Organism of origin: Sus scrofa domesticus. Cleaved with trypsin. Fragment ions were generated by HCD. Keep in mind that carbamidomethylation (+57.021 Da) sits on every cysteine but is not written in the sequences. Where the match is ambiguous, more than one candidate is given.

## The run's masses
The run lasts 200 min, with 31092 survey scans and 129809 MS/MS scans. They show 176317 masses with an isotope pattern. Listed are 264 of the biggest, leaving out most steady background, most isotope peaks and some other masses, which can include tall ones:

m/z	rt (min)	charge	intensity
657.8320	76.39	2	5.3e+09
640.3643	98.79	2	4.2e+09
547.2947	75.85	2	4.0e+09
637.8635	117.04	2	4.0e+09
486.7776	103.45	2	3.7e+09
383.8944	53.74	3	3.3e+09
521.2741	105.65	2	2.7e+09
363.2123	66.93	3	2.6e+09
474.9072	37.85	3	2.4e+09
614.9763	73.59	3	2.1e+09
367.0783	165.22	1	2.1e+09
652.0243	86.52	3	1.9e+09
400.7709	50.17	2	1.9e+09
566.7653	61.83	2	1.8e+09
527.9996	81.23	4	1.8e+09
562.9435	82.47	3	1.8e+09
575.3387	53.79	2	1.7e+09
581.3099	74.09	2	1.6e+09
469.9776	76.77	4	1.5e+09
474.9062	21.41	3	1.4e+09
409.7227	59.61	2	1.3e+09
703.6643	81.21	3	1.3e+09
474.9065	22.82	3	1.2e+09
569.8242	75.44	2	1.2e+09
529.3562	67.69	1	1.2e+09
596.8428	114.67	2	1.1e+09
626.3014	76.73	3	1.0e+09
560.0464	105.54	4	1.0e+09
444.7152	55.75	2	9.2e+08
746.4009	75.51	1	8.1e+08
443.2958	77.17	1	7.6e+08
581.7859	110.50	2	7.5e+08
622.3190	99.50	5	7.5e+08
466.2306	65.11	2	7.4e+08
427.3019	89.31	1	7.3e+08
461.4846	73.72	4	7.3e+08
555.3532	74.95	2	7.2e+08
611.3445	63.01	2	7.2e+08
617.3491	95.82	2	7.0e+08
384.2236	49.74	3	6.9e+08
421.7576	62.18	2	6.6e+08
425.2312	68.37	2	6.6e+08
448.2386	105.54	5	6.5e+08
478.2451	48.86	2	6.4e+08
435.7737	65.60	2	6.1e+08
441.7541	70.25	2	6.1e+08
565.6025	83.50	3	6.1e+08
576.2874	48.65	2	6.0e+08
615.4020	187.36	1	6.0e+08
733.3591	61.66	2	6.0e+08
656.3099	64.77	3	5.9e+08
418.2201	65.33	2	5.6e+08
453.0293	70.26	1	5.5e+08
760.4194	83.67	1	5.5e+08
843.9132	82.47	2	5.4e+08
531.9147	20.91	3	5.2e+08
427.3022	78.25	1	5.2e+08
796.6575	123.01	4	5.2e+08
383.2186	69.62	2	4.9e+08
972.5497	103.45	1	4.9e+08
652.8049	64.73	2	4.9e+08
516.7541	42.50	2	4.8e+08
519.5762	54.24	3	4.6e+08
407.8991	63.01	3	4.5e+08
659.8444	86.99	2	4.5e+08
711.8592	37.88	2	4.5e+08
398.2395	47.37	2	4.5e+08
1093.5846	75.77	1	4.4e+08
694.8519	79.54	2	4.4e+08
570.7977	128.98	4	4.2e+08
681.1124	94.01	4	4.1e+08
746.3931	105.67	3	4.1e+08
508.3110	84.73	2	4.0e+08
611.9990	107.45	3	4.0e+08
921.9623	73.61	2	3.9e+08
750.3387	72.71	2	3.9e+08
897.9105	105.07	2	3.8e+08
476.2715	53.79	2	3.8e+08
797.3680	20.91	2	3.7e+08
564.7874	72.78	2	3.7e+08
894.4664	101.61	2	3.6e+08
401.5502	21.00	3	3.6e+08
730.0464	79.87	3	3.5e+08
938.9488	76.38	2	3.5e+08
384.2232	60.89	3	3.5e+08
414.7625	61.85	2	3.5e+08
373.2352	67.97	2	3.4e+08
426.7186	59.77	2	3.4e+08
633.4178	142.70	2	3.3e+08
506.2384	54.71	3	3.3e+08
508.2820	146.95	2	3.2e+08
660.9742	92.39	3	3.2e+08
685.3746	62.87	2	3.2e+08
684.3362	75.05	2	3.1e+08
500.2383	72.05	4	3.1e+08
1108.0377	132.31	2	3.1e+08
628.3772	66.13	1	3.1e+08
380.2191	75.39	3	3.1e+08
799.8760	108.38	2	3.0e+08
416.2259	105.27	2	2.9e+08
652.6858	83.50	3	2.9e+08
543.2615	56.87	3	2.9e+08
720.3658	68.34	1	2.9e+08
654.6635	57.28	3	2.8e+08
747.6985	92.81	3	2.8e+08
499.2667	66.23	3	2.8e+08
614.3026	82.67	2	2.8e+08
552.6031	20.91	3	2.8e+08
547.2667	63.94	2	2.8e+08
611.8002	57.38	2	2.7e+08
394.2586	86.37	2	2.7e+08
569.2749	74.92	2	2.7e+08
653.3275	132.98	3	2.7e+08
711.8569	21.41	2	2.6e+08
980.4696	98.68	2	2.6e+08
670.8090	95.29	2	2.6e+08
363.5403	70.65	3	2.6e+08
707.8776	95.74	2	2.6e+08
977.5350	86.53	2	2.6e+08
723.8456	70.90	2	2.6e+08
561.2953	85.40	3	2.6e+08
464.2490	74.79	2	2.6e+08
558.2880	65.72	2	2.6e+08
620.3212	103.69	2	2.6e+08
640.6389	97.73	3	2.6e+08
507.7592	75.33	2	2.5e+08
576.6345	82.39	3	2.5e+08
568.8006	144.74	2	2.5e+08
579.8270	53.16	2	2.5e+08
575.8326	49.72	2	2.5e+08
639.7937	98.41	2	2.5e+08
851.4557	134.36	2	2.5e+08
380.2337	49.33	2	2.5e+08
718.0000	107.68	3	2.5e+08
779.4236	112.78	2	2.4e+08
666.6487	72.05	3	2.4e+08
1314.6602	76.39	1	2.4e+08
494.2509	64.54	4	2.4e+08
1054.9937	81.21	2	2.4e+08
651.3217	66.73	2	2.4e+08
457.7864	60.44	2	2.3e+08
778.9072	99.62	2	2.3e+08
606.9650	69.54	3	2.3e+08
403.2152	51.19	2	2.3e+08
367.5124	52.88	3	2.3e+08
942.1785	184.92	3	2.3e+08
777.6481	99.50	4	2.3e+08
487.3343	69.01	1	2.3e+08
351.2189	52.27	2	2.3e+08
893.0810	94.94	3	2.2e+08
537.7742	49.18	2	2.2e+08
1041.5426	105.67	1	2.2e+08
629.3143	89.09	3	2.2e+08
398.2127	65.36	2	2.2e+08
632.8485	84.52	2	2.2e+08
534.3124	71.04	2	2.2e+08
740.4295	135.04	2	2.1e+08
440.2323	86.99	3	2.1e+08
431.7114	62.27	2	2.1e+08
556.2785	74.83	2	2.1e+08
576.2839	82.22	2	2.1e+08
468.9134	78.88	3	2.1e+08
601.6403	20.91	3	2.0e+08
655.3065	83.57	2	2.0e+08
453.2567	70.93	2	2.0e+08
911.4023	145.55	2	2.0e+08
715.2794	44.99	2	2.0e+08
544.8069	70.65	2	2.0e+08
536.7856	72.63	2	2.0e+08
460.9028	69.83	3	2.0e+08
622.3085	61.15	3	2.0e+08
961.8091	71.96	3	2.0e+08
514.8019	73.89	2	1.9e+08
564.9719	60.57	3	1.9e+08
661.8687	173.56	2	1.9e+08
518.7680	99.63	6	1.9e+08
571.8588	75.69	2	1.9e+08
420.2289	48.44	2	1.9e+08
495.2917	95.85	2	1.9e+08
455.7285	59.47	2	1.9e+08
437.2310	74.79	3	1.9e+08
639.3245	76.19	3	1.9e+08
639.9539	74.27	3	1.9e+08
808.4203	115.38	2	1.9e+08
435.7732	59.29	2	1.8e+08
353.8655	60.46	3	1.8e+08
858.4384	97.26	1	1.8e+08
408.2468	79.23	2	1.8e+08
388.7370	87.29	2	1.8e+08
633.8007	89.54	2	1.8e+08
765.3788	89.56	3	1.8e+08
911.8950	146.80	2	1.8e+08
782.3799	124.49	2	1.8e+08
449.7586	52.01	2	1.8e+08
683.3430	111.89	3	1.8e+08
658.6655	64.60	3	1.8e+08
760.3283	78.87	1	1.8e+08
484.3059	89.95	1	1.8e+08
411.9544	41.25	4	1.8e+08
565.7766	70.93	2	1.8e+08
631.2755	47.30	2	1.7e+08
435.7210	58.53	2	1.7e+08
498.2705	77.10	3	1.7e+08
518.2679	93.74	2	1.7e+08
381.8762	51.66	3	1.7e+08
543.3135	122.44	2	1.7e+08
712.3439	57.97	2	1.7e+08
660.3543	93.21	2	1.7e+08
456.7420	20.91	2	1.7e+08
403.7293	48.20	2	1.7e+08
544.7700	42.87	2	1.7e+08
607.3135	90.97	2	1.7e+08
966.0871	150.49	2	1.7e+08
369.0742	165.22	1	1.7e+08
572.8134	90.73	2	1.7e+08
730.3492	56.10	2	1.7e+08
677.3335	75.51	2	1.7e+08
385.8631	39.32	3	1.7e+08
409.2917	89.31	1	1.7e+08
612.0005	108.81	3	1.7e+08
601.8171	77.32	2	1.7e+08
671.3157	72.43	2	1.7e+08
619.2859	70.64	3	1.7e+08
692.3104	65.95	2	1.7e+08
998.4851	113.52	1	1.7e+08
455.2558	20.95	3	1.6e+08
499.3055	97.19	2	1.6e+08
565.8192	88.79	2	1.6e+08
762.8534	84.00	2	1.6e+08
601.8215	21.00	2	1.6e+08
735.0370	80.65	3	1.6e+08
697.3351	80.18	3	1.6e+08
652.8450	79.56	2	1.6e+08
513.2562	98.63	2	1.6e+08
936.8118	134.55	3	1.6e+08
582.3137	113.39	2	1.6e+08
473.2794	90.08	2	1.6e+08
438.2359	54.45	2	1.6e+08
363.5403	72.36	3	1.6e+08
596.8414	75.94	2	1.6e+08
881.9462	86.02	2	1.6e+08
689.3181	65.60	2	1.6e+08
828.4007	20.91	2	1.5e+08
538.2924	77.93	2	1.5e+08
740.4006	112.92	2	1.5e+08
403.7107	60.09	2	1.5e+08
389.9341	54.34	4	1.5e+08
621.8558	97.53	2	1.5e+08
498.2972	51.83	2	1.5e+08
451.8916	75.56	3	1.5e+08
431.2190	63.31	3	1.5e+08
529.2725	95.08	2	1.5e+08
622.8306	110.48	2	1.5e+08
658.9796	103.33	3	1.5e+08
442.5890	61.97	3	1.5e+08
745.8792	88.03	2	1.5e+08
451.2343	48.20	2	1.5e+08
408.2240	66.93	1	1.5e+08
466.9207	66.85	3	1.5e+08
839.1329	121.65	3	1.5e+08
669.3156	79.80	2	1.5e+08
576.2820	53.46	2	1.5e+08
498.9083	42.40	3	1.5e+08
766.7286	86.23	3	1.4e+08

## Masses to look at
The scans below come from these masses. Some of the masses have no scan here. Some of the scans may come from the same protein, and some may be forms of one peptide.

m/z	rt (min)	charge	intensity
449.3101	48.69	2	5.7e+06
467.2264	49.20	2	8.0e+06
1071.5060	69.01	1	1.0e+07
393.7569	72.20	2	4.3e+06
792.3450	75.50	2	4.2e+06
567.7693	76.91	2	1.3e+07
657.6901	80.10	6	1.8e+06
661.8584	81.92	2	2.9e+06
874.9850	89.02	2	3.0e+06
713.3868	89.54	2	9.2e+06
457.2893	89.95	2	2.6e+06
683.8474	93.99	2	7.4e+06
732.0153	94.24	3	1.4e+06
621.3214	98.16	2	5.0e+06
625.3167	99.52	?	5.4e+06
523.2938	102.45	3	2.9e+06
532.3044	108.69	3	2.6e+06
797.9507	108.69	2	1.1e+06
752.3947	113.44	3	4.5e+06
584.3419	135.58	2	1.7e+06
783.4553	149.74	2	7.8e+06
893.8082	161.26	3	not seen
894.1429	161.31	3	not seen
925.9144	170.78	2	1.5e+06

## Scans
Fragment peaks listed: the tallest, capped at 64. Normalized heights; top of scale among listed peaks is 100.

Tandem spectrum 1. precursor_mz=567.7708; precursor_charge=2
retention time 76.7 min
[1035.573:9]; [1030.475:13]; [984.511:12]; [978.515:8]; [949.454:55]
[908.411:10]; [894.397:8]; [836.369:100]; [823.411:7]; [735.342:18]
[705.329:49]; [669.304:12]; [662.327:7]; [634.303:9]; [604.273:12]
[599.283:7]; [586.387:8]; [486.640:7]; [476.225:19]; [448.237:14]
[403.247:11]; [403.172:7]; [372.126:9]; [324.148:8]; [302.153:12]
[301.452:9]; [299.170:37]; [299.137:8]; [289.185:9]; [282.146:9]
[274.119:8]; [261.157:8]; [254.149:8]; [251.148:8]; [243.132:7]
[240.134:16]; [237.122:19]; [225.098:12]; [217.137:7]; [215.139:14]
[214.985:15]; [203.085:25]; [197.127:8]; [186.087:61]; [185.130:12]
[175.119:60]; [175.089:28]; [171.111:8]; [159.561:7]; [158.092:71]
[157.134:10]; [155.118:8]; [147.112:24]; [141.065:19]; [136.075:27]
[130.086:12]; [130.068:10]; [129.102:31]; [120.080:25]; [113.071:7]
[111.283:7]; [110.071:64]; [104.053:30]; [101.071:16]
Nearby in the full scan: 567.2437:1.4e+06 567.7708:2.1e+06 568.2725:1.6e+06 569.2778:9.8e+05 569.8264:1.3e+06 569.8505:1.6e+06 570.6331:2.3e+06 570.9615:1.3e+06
Peak identities:
m/z 175.119: y1 +R
m/z 476.225: y3 +WD
m/z 705.329: y5 +TQ
m/z 836.369: y6 +M
m/z 949.454: y7 +I
m/z 186.087: b2 +NA
m/z 299.170: b3 +I
m/z 282.146: b3-NH3
m/z 158.092: a2
m/z 157.134: internal-AI-CO
m/z 185.130: internal-AI
m/z 101.071: Imm-Q
m/z 104.053: Imm-M
Peptide call: NAIMTQWDR (almost certain, 99%)
Protein: Flavin-containing monooxygenase 1 (FMO1, P16549)

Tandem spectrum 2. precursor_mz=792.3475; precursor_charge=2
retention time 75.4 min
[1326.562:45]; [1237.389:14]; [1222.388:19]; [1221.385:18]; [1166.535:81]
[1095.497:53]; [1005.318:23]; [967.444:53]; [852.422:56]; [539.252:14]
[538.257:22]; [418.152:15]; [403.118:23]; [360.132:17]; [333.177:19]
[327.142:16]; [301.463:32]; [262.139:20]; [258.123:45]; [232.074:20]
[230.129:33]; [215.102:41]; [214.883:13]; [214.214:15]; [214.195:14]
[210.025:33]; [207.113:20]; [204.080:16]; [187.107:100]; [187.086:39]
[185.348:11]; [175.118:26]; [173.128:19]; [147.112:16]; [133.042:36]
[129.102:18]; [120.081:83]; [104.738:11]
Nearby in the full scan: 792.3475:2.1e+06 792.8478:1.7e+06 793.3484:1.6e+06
Peak identities:
m/z 175.118: y1 +R
m/z 538.257: y4 +AYE
m/z 852.422: y7 +SNL
m/z 967.444: y8 +D
m/z 1095.497: y9 +Q
m/z 1166.535: y10 +A
m/z 1326.562: y11 +C
m/z 258.123: b2 +AW
m/z 418.152: b3 +C
m/z 539.252: y9-H2O^2+
m/z 230.129: a2
m/z 360.132: internal-CAQ
m/z 133.042: Imm-C(cam)
Peptide call: AWCAQDSNLAYER (almost certain, 99%)
Protein: Bcl-2-like protein 15 (A0A8D0QWQ9)

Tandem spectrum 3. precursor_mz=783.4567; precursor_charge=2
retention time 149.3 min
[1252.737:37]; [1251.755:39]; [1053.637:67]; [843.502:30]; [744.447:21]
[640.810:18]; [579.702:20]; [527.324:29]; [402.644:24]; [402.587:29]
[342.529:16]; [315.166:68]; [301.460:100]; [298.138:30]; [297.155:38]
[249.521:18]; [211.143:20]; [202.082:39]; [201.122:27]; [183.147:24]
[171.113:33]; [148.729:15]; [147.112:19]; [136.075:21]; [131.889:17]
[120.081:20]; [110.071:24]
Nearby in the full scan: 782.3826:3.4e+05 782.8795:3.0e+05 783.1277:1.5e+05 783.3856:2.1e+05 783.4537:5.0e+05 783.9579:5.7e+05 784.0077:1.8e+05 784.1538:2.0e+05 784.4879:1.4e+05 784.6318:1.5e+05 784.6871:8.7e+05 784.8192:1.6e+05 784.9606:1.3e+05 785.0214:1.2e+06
Peak identities:
m/z 147.112: y1 +K
m/z 744.447: y6
m/z 843.502: y7 +V
m/z 1053.637: y9 +PI
m/z 527.324: y9^2+
m/z 1251.755: y11 +PT
m/z 202.082: b2 +NS
m/z 315.166: b3 +L
m/z 201.122: y2-NH3
m/z 297.155: b3-H2O
m/z 298.138: b3-NH3
m/z 183.147: internal-LP-CO
m/z 211.143: internal-LP
Peptide call: NSLPTPIVNWLIAK (highly likely, 90%)
Protein: Flavin-containing monooxygenase 1 (FMO1, P16549)

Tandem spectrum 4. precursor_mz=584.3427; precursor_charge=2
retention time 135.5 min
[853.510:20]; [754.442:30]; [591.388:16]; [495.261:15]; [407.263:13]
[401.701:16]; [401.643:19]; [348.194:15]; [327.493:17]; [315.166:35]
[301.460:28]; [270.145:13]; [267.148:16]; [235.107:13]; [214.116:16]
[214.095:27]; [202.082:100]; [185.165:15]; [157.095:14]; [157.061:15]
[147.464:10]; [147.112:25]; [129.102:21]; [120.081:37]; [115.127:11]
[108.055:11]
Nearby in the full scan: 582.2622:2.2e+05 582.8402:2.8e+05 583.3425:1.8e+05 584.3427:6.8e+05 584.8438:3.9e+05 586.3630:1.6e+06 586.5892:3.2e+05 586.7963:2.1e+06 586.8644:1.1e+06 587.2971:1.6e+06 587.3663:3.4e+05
Peak identities:
m/z 147.112: y1 +K
m/z 407.263: y3 +FL
m/z 591.388: y5 +AL
m/z 754.442: y6 +Y
m/z 853.510: y7 +V
m/z 202.082: b2 +SN
m/z 315.166: b3 +L
m/z 129.102: y1-H2O
m/z 235.107: internal-YA
m/z 348.194: internal-YAL
m/z 495.261: internal-YALF
m/z 120.081: Imm-F
Peptide call: SNLVYALFLK (almost certain, 99%)
Protein: Alpha-L-fucosidase (A0A8D1V1E5)

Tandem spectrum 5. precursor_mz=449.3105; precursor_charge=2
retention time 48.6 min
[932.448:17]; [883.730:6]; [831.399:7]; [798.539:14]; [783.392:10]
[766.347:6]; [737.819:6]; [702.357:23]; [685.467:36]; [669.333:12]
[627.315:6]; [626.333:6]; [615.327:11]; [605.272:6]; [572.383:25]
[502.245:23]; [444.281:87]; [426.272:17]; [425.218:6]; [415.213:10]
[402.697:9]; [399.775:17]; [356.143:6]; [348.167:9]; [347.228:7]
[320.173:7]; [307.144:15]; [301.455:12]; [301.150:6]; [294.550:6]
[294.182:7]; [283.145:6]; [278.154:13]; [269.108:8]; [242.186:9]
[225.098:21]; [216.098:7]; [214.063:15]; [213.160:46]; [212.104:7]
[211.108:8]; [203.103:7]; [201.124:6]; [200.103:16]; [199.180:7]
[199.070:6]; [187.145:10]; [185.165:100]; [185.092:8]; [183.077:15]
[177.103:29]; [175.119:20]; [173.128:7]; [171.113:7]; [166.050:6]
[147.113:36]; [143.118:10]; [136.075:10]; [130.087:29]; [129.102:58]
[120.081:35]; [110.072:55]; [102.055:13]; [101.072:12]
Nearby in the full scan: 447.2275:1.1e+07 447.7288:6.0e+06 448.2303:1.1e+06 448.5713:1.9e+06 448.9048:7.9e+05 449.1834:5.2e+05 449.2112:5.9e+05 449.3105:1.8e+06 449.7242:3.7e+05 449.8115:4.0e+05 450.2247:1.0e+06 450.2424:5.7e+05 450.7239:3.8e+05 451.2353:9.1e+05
Peak identities:
m/z 147.113: y1 +K
m/z 347.228: y3 +SI
m/z 444.281: y4 +P
m/z 572.383: y5 +K
m/z 685.467: y6 +I
m/z 798.539: y7 +L
m/z 399.775: y7^2+
m/z 213.160: b2 +VL
m/z 129.102: y1-H2O
m/z 130.087: y1-NH3
m/z 242.186: y2-H2O
m/z 426.272: y4-H2O
m/z 185.165: a2
Peptide call: VLIKPSIK (almost certain, 99%)
Protein: Flavin-containing monooxygenase 1 (FMO1, P16549)

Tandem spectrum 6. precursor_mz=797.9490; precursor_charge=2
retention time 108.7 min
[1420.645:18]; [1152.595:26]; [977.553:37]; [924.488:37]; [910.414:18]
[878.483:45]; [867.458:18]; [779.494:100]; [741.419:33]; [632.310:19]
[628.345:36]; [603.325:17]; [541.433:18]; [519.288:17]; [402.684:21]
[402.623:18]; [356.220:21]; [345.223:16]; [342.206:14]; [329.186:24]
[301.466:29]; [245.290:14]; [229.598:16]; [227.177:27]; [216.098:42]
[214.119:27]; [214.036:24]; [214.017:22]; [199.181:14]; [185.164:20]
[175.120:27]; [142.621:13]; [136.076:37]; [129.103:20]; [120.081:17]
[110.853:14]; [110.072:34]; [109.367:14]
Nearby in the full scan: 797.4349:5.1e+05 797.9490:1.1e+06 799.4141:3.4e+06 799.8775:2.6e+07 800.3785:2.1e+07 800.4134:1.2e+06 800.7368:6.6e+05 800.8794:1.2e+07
Peak identities:
m/z 175.120: y1 +R
m/z 345.223: y3 +VA
m/z 628.345: y6 +APD
m/z 741.419: y7 +L
m/z 878.483: y8 +H
m/z 977.553: y9 +V
m/z 227.177: b2 +LL
m/z 356.220: b3 +E
m/z 519.288: b4 +Y
m/z 199.181: a2
m/z 110.072: Imm-H
m/z 136.076: Imm-Y
Peptide call: LLEYVVHLAPDVAR (almost certain, 99%)
Protein: a variant or close relative of Bcl-2-like protein 15 (A0A8D0QWQ9)

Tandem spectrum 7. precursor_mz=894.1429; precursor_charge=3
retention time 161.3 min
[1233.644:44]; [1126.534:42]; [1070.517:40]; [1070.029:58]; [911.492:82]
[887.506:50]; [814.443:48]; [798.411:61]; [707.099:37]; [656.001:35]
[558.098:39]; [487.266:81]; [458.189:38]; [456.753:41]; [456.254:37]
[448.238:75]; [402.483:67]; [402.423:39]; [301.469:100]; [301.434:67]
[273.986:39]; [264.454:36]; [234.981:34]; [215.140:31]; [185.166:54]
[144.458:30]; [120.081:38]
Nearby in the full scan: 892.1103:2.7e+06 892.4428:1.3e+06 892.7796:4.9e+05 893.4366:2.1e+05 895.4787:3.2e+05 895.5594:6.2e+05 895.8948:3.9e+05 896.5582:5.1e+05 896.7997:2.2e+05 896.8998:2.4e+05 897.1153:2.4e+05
Peak identities:
m/z 487.266: y4
m/z 798.411: y7 +PVD
m/z 448.238: y8^2+ +P
m/z 1070.029: y18^2+
m/z 1233.644: y21^2+ +TLL
m/z 185.166: a2
Peptide call: LVTLLNTLDRWIDETPPVDQPSR as its M+2 isotope (about even, 60%); something else (about even, 40%)
Protein: Serine/threonine-protein phosphatase 2A activator (A0A4X1TL99), if the peptide is right

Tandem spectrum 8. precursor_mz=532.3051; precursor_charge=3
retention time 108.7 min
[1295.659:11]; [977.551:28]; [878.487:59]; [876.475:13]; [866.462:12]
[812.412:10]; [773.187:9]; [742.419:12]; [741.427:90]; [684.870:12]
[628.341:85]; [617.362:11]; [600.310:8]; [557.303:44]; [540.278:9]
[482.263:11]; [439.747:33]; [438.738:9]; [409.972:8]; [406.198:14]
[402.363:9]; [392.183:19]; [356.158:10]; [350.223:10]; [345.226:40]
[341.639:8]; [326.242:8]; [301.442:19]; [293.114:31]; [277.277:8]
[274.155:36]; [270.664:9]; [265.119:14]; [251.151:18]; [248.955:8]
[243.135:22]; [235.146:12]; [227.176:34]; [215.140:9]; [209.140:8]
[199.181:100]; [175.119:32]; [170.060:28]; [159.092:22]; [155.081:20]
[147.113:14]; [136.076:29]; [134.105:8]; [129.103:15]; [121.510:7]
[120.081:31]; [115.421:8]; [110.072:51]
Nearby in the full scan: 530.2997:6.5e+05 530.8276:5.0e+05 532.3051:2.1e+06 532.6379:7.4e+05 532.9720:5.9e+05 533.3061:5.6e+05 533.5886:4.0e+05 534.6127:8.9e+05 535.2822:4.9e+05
Same neutral mass as scan 6, in a different charge state and at about the same time. Shared peaks include scan 6's b2, y1, y3, y6, y7, y8 and y9.
Peak identities:
m/z 175.119: y1 +R
m/z 345.226: y3 +VA
m/z 557.303: y5 +PD
m/z 628.341: y6 +A
m/z 741.427: y7 +L
m/z 878.487: y8 +H
m/z 439.747: y8^2+
m/z 977.551: y9 +V
m/z 684.870: y12^2+ +EYV
m/z 227.176: b2 +LL
m/z 540.278: y5-NH3
m/z 199.181: a2
m/z 215.140: internal-LE-CO
m/z 243.135: internal-LE
m/z 251.151: internal-HL
m/z 265.119: internal-EY-CO
m/z 293.114: internal-EY
m/z 392.183: internal-EYV
m/z 406.198: internal-LEY
m/z 110.072: Imm-H
m/z 136.076: Imm-Y
Peptide call: LLEYVVHLAPDVAR (almost certain, 99%)
Protein: a variant or close relative of Bcl-2-like protein 15 (A0A8D0QWQ9)

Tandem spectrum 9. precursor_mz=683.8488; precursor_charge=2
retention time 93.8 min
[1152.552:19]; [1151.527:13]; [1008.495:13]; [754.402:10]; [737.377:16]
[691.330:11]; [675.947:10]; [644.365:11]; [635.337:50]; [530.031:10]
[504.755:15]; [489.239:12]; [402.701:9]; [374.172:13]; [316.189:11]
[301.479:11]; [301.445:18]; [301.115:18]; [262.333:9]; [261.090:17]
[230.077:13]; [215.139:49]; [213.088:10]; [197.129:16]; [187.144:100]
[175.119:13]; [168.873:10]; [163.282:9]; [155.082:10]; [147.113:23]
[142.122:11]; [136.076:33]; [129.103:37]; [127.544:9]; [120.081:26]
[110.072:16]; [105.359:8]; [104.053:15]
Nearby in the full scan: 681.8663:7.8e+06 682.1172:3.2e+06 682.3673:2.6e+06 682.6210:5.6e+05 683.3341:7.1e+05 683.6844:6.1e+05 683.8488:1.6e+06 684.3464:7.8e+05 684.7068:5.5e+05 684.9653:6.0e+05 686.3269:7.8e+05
Peak identities:
m/z 147.113: y1 +K
m/z 635.337: y5
m/z 1008.495: y8 +PFE
m/z 504.755: y8^2+
m/z 1152.552: y10 +SG
m/z 215.139: b2 +IT
m/z 129.103: y1-H2O
m/z 197.129: b2-H2O
m/z 187.144: a2
m/z 155.082: internal-GP
m/z 213.088: internal-PD
m/z 374.172: internal-PFE
m/z 120.081: Imm-F
m/z 136.076: Imm-Y
Peptide call: ITSGPFEPDLYK (more likely than not, 75%); something else (less likely, 25%)
Protein: Proliferation-associated protein 2G4 (PA2G4, A0A0B8RZA9), if the peptide is right

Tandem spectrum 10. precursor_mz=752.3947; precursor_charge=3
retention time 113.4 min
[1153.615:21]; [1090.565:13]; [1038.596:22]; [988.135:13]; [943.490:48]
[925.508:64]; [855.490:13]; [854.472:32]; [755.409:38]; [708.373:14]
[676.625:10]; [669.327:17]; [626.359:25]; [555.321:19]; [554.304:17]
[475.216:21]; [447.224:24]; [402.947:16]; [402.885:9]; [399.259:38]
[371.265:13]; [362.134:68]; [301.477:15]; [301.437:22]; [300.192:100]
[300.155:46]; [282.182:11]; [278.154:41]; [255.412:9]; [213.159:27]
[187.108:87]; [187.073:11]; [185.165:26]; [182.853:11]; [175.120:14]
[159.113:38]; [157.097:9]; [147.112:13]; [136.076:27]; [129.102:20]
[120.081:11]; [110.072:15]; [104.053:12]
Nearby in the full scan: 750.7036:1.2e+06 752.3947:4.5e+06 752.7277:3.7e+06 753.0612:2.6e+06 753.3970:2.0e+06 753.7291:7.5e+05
Peak identities:
m/z 147.112: y1 +K
m/z 555.321: y5
m/z 626.359: y6 +A
m/z 755.409: y7 +E
m/z 854.472: y8 +V
m/z 925.508: y9 +A
m/z 1038.596: y10 +I
m/z 1153.615: y11 +D
m/z 187.108: b2 +SV
m/z 300.192: b3 +L
m/z 399.259: b4 +V
m/z 129.102: y1-H2O
m/z 282.182: b3-H2O
m/z 159.113: a2
m/z 371.265: a4
m/z 157.097: internal-VG
m/z 185.165: internal-VL-CO
m/z 213.159: internal-VL
m/z 300.155: internal-DIA
m/z 104.053: Imm-M
m/z 110.072: Imm-H
Peptide call: SVLVVGMGNSGTDIAVEASHLAK (almost certain, 99%)
Protein: Flavin-containing monooxygenase 1 (FMO1, P16549)

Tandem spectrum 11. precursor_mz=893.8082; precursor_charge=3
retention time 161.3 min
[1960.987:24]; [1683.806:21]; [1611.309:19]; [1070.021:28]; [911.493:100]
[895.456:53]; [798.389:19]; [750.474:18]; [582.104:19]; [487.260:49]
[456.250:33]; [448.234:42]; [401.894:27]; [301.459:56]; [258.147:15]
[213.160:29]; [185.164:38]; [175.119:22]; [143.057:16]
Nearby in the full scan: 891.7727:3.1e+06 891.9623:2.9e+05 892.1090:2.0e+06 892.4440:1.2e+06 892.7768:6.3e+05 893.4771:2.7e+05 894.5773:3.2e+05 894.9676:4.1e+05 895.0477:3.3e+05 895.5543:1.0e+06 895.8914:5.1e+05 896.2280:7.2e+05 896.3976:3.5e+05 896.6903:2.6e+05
Peak identities:
m/z 175.119: y1 +R
m/z 487.260: y4 +QPS
m/z 895.456: y8
m/z 448.234: y8^2+
m/z 1070.021: y18^2+
m/z 213.160: b2 +LV
m/z 185.164: a2
Peptide call: LVTLLNTLDRWIDETPPVDQPSR as its M+1 isotope (about even, 60%); something else (about even, 40%)
Protein: Serine/threonine-protein phosphatase 2A activator (A0A4X1TL99), if the peptide is right

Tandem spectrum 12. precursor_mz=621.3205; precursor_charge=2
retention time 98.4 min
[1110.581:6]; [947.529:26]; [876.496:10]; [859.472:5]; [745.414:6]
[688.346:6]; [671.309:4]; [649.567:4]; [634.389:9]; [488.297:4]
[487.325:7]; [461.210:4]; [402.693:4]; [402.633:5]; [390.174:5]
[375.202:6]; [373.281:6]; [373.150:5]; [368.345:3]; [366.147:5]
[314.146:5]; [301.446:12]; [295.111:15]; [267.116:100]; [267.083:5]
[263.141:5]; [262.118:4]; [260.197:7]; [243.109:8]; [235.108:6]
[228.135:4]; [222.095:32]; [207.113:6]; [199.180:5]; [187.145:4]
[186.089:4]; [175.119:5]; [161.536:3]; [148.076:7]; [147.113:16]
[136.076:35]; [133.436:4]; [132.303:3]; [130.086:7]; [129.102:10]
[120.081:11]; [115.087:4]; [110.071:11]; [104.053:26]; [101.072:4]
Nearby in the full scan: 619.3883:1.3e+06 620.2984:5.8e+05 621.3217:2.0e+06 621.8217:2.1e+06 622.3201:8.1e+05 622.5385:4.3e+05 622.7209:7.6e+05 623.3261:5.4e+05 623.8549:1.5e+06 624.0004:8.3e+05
Peak identities:
m/z 147.113: y1 +K
m/z 260.197: y2 +L
m/z 373.281: y3 +L
m/z 487.325: y4 +N
m/z 634.389: y5 +F
m/z 876.496: y7 +NQ
m/z 947.529: y8 +A
m/z 1110.581: y9 +Y
m/z 295.111: b2 +MY
m/z 366.147: b3 +A
m/z 129.102: y1-H2O
m/z 130.086: y1-NH3
m/z 745.414: y6-NH3
m/z 859.472: y7-NH3
m/z 267.116: a2
m/z 186.089: internal-AN
m/z 207.113: internal-YA-CO
m/z 228.135: internal-NL
m/z 235.108: internal-YA
m/z 243.109: internal-NQ
m/z 262.118: internal-FN
m/z 314.146: internal-ANQ
m/z 375.202: internal-FNL
m/z 101.072: Imm-Q
m/z 104.053: Imm-M
m/z 120.081: Imm-F
m/z 136.076: Imm-Y
Peptide call: MYANQFNLLK (almost certain, 99%)
Protein: Flavin-containing monooxygenase 1 (FMO1, P16549)

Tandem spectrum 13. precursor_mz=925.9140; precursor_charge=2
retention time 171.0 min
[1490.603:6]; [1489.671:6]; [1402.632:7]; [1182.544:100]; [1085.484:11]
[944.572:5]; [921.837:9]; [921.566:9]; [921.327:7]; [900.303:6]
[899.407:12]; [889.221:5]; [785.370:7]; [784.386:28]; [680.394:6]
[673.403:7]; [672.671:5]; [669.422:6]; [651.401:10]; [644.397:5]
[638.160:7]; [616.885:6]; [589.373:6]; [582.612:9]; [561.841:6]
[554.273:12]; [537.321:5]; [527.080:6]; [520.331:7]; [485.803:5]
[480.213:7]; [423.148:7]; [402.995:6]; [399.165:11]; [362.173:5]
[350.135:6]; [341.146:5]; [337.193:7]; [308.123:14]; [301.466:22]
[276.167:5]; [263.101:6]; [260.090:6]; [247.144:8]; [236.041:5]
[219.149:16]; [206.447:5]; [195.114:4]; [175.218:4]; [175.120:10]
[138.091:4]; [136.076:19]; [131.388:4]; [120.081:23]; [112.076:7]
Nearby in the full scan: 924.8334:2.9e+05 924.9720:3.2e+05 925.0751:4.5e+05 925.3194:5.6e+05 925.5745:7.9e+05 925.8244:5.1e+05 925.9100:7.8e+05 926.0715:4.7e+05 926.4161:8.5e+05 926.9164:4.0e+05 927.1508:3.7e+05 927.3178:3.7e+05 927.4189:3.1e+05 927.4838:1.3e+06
Peak identities:
m/z 175.120: y1 +R
m/z 276.167: y2 +T
m/z 554.273: y4 +FM
m/z 784.386: y6 +MV
m/z 899.407: y7 +D
m/z 1085.484: y8 +W
m/z 1182.544: y9 +P
m/z 1402.632: y11 +GY
m/z 1489.671: y12 +S
m/z 247.144: b2 +VF
m/z 362.173: b3 +D
m/z 219.149: a2
m/z 260.090: internal-DSG
m/z 263.101: internal-FD
m/z 308.123: internal-SGY
m/z 350.135: internal-FDS
m/z 399.165: internal-PWD
m/z 423.148: internal-DSGY
m/z 120.081: Imm-F
m/z 136.076: Imm-Y
Peptide call: VFDSGYPWDMVFMTR (almost certain, 99%)
Protein: Flavin-containing monooxygenase 1 (FMO1, P16549)

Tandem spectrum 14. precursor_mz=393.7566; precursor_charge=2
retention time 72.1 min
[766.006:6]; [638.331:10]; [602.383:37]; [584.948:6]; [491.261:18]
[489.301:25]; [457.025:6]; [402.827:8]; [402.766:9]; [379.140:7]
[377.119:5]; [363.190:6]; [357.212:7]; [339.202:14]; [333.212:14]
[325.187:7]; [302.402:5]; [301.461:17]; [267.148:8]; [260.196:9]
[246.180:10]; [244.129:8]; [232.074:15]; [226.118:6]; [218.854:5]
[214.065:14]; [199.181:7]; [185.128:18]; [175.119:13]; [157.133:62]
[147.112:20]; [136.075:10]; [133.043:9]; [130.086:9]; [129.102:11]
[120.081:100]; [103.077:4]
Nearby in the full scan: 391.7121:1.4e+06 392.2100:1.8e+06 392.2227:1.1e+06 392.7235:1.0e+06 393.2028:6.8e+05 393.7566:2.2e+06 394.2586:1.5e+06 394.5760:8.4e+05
Peak identities:
m/z 147.112: y1 +K
m/z 246.180: y2 +V
m/z 333.212: y3 +S
m/z 489.301: y5 +GV
m/z 602.383: y6 +L
m/z 185.128: b2 +AL
m/z 129.102: y1-H2O
m/z 130.086: y1-NH3
m/z 157.133: a2
m/z 226.118: internal-GVS-H2O
m/z 244.129: internal-GVS
m/z 357.212: internal-LGVS
Peptide call: ALLGVSVK (highly likely, 90%)
Protein: Bcl-2-like protein 15 (A0A8D0QWQ9)

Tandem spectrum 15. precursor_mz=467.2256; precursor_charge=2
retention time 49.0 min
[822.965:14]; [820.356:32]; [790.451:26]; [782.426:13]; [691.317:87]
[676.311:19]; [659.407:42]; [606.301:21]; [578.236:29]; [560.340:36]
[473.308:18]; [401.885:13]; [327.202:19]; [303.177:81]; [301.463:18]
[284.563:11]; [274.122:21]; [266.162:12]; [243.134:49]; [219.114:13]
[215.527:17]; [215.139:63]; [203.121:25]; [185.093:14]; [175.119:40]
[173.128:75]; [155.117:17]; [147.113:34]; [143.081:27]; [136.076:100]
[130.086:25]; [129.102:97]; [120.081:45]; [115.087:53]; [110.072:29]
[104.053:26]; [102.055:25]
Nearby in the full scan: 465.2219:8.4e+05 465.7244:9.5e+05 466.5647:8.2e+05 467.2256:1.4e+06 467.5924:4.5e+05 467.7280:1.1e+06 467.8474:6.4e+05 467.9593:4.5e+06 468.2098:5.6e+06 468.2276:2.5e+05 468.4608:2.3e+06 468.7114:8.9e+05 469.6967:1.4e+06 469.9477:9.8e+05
Peak identities:
m/z 175.119: y1 +R
m/z 303.177: y2 +Q
m/z 578.236: y4 +CD
m/z 691.317: y5 +L
m/z 820.356: y6 +E
m/z 243.134: b2 +LE
m/z 215.139: a2
m/z 102.055: Imm-E
Peptide call: LELCDQR (almost certain, 98%)
Protein: Ubiquinol-cytochrome c reductase hinge protein (UQCRH, A0A4X1WAN4)

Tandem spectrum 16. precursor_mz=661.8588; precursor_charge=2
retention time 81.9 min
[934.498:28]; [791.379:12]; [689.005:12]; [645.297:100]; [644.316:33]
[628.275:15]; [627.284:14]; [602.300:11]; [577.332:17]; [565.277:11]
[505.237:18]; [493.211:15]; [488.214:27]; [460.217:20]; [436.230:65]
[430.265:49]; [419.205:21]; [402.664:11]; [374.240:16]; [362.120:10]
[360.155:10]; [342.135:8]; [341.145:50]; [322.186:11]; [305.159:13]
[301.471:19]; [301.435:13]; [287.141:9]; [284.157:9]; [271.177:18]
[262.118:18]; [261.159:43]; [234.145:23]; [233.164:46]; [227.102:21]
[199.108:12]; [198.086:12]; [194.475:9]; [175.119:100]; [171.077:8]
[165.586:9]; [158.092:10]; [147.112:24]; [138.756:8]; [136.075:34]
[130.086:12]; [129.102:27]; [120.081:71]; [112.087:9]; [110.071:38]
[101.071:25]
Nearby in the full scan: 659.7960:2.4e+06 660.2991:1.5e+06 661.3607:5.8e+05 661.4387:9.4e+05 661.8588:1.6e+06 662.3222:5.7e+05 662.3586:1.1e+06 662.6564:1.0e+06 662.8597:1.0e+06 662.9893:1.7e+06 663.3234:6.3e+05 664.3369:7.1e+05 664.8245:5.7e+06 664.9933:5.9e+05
Peak identities:
m/z 147.112: y1 +K
m/z 234.145: y2 +S
m/z 430.265: y4 +PV
m/z 577.332: y5 +F
m/z 934.498: y8 +TQQ
m/z 261.159: b2 +LF
m/z 129.102: y1-H2O
m/z 130.086: y1-NH3
m/z 233.164: a2
m/z 505.237: internal-FQTQ
m/z 101.071: Imm-Q
m/z 120.081: Imm-F
Peptide call: LFQTQQFPVSK (almost certain, 99%)
Protein: Alpha-L-fucosidase (A0A8D1V1E5)

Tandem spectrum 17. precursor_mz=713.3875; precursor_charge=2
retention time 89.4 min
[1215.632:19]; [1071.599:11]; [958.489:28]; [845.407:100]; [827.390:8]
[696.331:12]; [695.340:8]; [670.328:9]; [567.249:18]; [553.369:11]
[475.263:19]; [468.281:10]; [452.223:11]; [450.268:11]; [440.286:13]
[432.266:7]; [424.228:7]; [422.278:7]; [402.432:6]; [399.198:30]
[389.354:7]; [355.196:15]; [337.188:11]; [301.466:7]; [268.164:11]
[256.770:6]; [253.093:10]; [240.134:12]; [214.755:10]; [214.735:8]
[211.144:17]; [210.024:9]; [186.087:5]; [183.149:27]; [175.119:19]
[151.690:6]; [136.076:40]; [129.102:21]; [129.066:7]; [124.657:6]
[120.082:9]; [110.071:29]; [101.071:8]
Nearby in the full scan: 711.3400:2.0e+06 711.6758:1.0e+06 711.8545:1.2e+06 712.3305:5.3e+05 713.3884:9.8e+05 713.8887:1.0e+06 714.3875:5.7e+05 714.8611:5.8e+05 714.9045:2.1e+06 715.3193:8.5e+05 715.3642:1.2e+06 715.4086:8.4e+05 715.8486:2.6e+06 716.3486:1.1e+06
Peak identities:
m/z 175.119: y1 +R
m/z 475.263: y4 +TQA
m/z 845.407: y8
m/z 958.489: y9 +L
m/z 1215.632: y12 +GSL
m/z 211.144: b2 +PL
m/z 268.164: b3 +G
m/z 355.196: b4 +S
m/z 468.281: b5 +L
m/z 827.390: y8-H2O
m/z 337.188: b4-H2O
m/z 450.268: b5-H2O
m/z 183.149: a2
m/z 440.286: a5
m/z 101.071: Imm-Q
Peptide call: PLGSLLPTGDTQAR (about even, 50%); PLGSILPTGDTQAR (about even, 50%)
I/L variants: identical fragment masses.
Protein: Flavin-containing monooxygenase 1 (FMO1, P16549)

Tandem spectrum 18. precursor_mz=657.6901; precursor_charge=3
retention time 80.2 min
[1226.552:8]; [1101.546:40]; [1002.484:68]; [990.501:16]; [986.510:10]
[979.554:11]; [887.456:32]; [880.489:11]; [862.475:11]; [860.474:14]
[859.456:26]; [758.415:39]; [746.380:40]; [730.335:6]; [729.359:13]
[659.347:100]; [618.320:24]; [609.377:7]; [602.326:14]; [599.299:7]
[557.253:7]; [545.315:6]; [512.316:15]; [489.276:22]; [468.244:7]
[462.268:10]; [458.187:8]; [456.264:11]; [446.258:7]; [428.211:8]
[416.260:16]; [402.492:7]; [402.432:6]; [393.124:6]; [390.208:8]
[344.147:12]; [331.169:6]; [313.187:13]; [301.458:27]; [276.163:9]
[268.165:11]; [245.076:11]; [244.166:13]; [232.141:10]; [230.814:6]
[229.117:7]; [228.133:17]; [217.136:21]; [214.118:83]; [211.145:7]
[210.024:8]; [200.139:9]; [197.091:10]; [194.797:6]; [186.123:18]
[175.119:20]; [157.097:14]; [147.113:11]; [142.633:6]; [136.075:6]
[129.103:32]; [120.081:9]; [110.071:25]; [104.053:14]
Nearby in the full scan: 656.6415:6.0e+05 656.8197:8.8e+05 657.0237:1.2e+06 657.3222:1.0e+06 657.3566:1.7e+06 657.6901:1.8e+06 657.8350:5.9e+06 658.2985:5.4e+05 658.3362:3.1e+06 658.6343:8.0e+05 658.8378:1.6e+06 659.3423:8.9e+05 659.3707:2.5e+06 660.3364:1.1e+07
Peak identities:
m/z 175.119: y1 +R
m/z 276.163: y2 +T
m/z 390.208: y3 +N
m/z 489.276: y4 +V
m/z 618.320: y5 +E
m/z 746.380: y6 +Q
m/z 859.456: y7 +I
m/z 990.501: y8 +M
m/z 157.097: b2 +GV
m/z 512.316: b5 +NKL
m/z 609.377: b6 +P
m/z 880.489: b9 +PSS
m/z 979.554: b10 +V
m/z 729.359: y6-NH3
m/z 862.475: b9-H2O
m/z 129.103: a2
m/z 468.244: internal-PPSSV
m/z 104.053: Imm-M
Peptide call: GVNKLPPSSVMIQEVNTR as its M+2 isotope (almost certain, 99%)
Protein: Flavin-containing monooxygenase 1 (FMO1, P16549)

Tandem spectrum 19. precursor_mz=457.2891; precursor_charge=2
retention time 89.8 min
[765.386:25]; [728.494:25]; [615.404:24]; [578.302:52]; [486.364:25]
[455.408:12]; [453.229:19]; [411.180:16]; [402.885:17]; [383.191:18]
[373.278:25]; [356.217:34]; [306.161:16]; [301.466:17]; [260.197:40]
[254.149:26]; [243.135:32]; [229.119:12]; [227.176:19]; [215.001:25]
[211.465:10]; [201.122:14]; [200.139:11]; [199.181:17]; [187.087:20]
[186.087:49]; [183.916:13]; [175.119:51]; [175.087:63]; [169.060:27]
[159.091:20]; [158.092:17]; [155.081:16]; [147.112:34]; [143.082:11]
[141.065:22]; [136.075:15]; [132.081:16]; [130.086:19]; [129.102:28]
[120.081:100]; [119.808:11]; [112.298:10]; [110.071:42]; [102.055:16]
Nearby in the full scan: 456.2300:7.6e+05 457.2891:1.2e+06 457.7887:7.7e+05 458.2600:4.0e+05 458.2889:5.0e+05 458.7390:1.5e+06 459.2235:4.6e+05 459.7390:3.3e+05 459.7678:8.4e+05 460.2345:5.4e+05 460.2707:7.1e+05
Peak identities:
m/z 147.112: y1 +K
m/z 260.197: y2 +I
m/z 373.278: y3 +L
m/z 486.364: y4 +I
m/z 615.404: y5 +E
m/z 728.494: y6 +L
m/z 186.087: b2 +AN
m/z 129.102: y1-H2O
m/z 130.086: y1-NH3
m/z 169.060: b2-NH3
m/z 158.092: a2
m/z 356.217: internal-LEI
m/z 102.055: Imm-E
Peptide call: ANLEILIK (almost certain, 99%)
Protein: MHC class II DR-alpha (SLA-DRA, A0A8D0W4U7)

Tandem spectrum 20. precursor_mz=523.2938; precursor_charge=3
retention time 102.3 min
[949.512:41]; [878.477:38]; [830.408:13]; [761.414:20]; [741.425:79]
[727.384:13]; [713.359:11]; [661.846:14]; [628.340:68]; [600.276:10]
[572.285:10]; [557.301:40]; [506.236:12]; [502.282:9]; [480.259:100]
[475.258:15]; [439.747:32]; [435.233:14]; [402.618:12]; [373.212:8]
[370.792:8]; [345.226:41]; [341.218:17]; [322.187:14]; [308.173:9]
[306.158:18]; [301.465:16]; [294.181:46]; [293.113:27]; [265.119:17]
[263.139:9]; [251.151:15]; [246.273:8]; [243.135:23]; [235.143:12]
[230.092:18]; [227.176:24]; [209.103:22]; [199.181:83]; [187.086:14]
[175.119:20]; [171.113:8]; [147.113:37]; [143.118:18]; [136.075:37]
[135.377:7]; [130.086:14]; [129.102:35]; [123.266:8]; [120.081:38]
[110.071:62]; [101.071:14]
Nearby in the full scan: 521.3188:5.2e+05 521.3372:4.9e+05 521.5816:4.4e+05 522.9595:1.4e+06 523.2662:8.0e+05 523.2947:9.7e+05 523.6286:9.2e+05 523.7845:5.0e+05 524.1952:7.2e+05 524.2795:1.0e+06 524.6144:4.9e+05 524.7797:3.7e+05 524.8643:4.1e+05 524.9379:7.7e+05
Peak identities:
m/z 175.119: y1 +R
m/z 345.226: y3 +VA
m/z 557.301: y5 +PD
m/z 628.340: y6 +A
m/z 741.425: y7 +L
m/z 878.477: y8 +H
m/z 439.747: y8^2+
m/z 949.512: y9 +A
m/z 475.258: y9^2+
m/z 727.384: y13^2+
m/z 227.176: b2 +LL
m/z 306.158: y6-NH3^2+
m/z 661.846: y12-H2O^2+
m/z 199.181: a2
m/z 143.118: internal-VA-CO
m/z 171.113: internal-VA
m/z 209.103: internal-AH
m/z 235.143: internal-YV-CO
m/z 243.135: internal-LE
m/z 251.151: internal-HL
m/z 263.139: internal-YV
m/z 265.119: internal-EY-CO
m/z 293.113: internal-EY
m/z 308.173: internal-VAH
m/z 322.187: internal-AHL
m/z 110.071: Imm-H
m/z 136.075: Imm-Y
Peptide call: LLEYVAHLAPDVAR as its M+1 isotope (almost certain, 99%)
Protein: Bcl-2-like protein 15 (A0A8D0QWQ9)

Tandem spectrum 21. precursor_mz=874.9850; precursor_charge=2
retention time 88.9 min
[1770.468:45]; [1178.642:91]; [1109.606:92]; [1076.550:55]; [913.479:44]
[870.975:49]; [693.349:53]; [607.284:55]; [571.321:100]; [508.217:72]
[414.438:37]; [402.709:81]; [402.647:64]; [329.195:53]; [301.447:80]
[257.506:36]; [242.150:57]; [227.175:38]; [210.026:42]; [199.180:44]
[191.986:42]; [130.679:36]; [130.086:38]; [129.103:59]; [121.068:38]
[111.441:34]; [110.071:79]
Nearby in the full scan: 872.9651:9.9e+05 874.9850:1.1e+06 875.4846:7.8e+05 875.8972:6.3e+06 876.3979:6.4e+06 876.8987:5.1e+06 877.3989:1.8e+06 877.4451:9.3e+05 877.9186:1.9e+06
Peak identities:
m/z 329.195: y3 +PGR
m/z 571.321: y5 +EL
m/z 913.479: y8 +LND
m/z 1109.606: y10 +PV
m/z 242.150: b2 +IQ
m/z 1178.642: b10
Peptide call: IQLREPVLNDELPGR (highly likely, 90%)
Protein: Flavin-containing monooxygenase 1 (FMO1, P16549)

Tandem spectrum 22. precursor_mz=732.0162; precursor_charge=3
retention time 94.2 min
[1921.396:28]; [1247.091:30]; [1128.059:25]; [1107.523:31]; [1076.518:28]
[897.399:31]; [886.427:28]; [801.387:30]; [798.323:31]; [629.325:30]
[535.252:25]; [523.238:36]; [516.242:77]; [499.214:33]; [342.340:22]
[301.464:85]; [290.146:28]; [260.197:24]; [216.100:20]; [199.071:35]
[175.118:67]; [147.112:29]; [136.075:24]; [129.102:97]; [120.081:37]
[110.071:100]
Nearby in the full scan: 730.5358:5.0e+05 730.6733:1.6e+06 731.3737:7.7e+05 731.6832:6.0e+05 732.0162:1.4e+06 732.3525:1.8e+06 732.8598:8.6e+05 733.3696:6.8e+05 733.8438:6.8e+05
Peak identities:
m/z 175.118: y1 +R
m/z 290.146: y2 +D
m/z 516.242: y4 +PE
m/z 629.325: y5 +I
m/z 523.238: b8^2+
m/z 499.214: y4-NH3
m/z 110.071: Imm-H
m/z 120.081: Imm-F
m/z 136.075: Imm-Y
Peptide call: KMNSWFNHANYGLIPEDR as its M+2 isotope (highly likely, 85%); something else (less likely, 15%)
Protein: Flavin-containing monooxygenase 1 (FMO1, P16549)

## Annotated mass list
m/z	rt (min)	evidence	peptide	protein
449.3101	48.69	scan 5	VLIKPSIK	FMO1
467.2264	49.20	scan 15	LELCDQR	UQCRH
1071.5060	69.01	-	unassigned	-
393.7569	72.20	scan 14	ALLGVSVK	Bcl-2-like protein 15 (A0A8D0QWQ9)
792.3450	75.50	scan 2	AWCAQDSNLAYER	Bcl-2-like protein 15 (A0A8D0QWQ9)
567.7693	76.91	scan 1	NAIMTQWDR	FMO1
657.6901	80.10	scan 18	GVNKLPPSSVMIQEVNTR as its M+2 isotope	FMO1
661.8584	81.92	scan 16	LFQTQQFPVSK	Alpha-L-fucosidase (A0A8D1V1E5)
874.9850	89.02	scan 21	IQLREPVLNDELPGR	FMO1
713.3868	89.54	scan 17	PLGSLLPTGDTQAR (I or L uncertain)	FMO1
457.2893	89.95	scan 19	ANLEILIK	SLA-DRA
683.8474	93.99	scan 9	ITSGPFEPDLYK (uncertain)	PA2G4, if the peptide is right
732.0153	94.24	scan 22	KMNSWFNHANYGLIPEDR as its M+2 isotope	FMO1
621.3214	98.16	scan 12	MYANQFNLLK	FMO1
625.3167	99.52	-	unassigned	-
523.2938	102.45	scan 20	LLEYVAHLAPDVAR as its M+1 isotope	Bcl-2-like protein 15 (A0A8D0QWQ9)
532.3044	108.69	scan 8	LLEYVVHLAPDVAR	a variant or close relative of Bcl-2-like protein 15 (A0A8D0QWQ9)
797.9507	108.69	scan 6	LLEYVVHLAPDVAR	a variant or close relative of Bcl-2-like protein 15 (A0A8D0QWQ9)
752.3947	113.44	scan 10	SVLVVGMGNSGTDIAVEASHLAK	FMO1
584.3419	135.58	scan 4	SNLVYALFLK	Alpha-L-fucosidase (A0A8D1V1E5)
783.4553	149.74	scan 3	NSLPTPIVNWLIAK	FMO1
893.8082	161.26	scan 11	LVTLLNTLDRWIDETPPVDQPSR as its M+1 isotope (uncertain)	Serine/threonine-protein phosphatase 2A activator (A0A4X1TL99), if the peptide is right
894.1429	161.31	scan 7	LVTLLNTLDRWIDETPPVDQPSR as its M+2 isotope (uncertain)	Serine/threonine-protein phosphatase 2A activator (A0A4X1TL99), if the peptide is right
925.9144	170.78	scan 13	VFDSGYPWDMVFMTR	FMO1

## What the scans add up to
- Scans 1, 3, 5, 10, 12, 13, 17, 18, 21 and 22: 10 peptides of Flavin-containing monooxygenase 1 (FMO1, P16549). These scans cover residues 93-102, 186-208, 224-238, 245-291, 297-304, 374-387, 395-412 and 486-494 of its 532 residues.
- Scans 2, 6, 8, 14 and 20: 4 peptides of Bcl-2-like protein 15 (A0A8D0QWQ9) or of its close relatives.
- Scans 4 and 16: 2 peptides of Alpha-L-fucosidase (A0A8D1V1E5). These scans cover residues 193-203 and 387-396 of its 462 residues.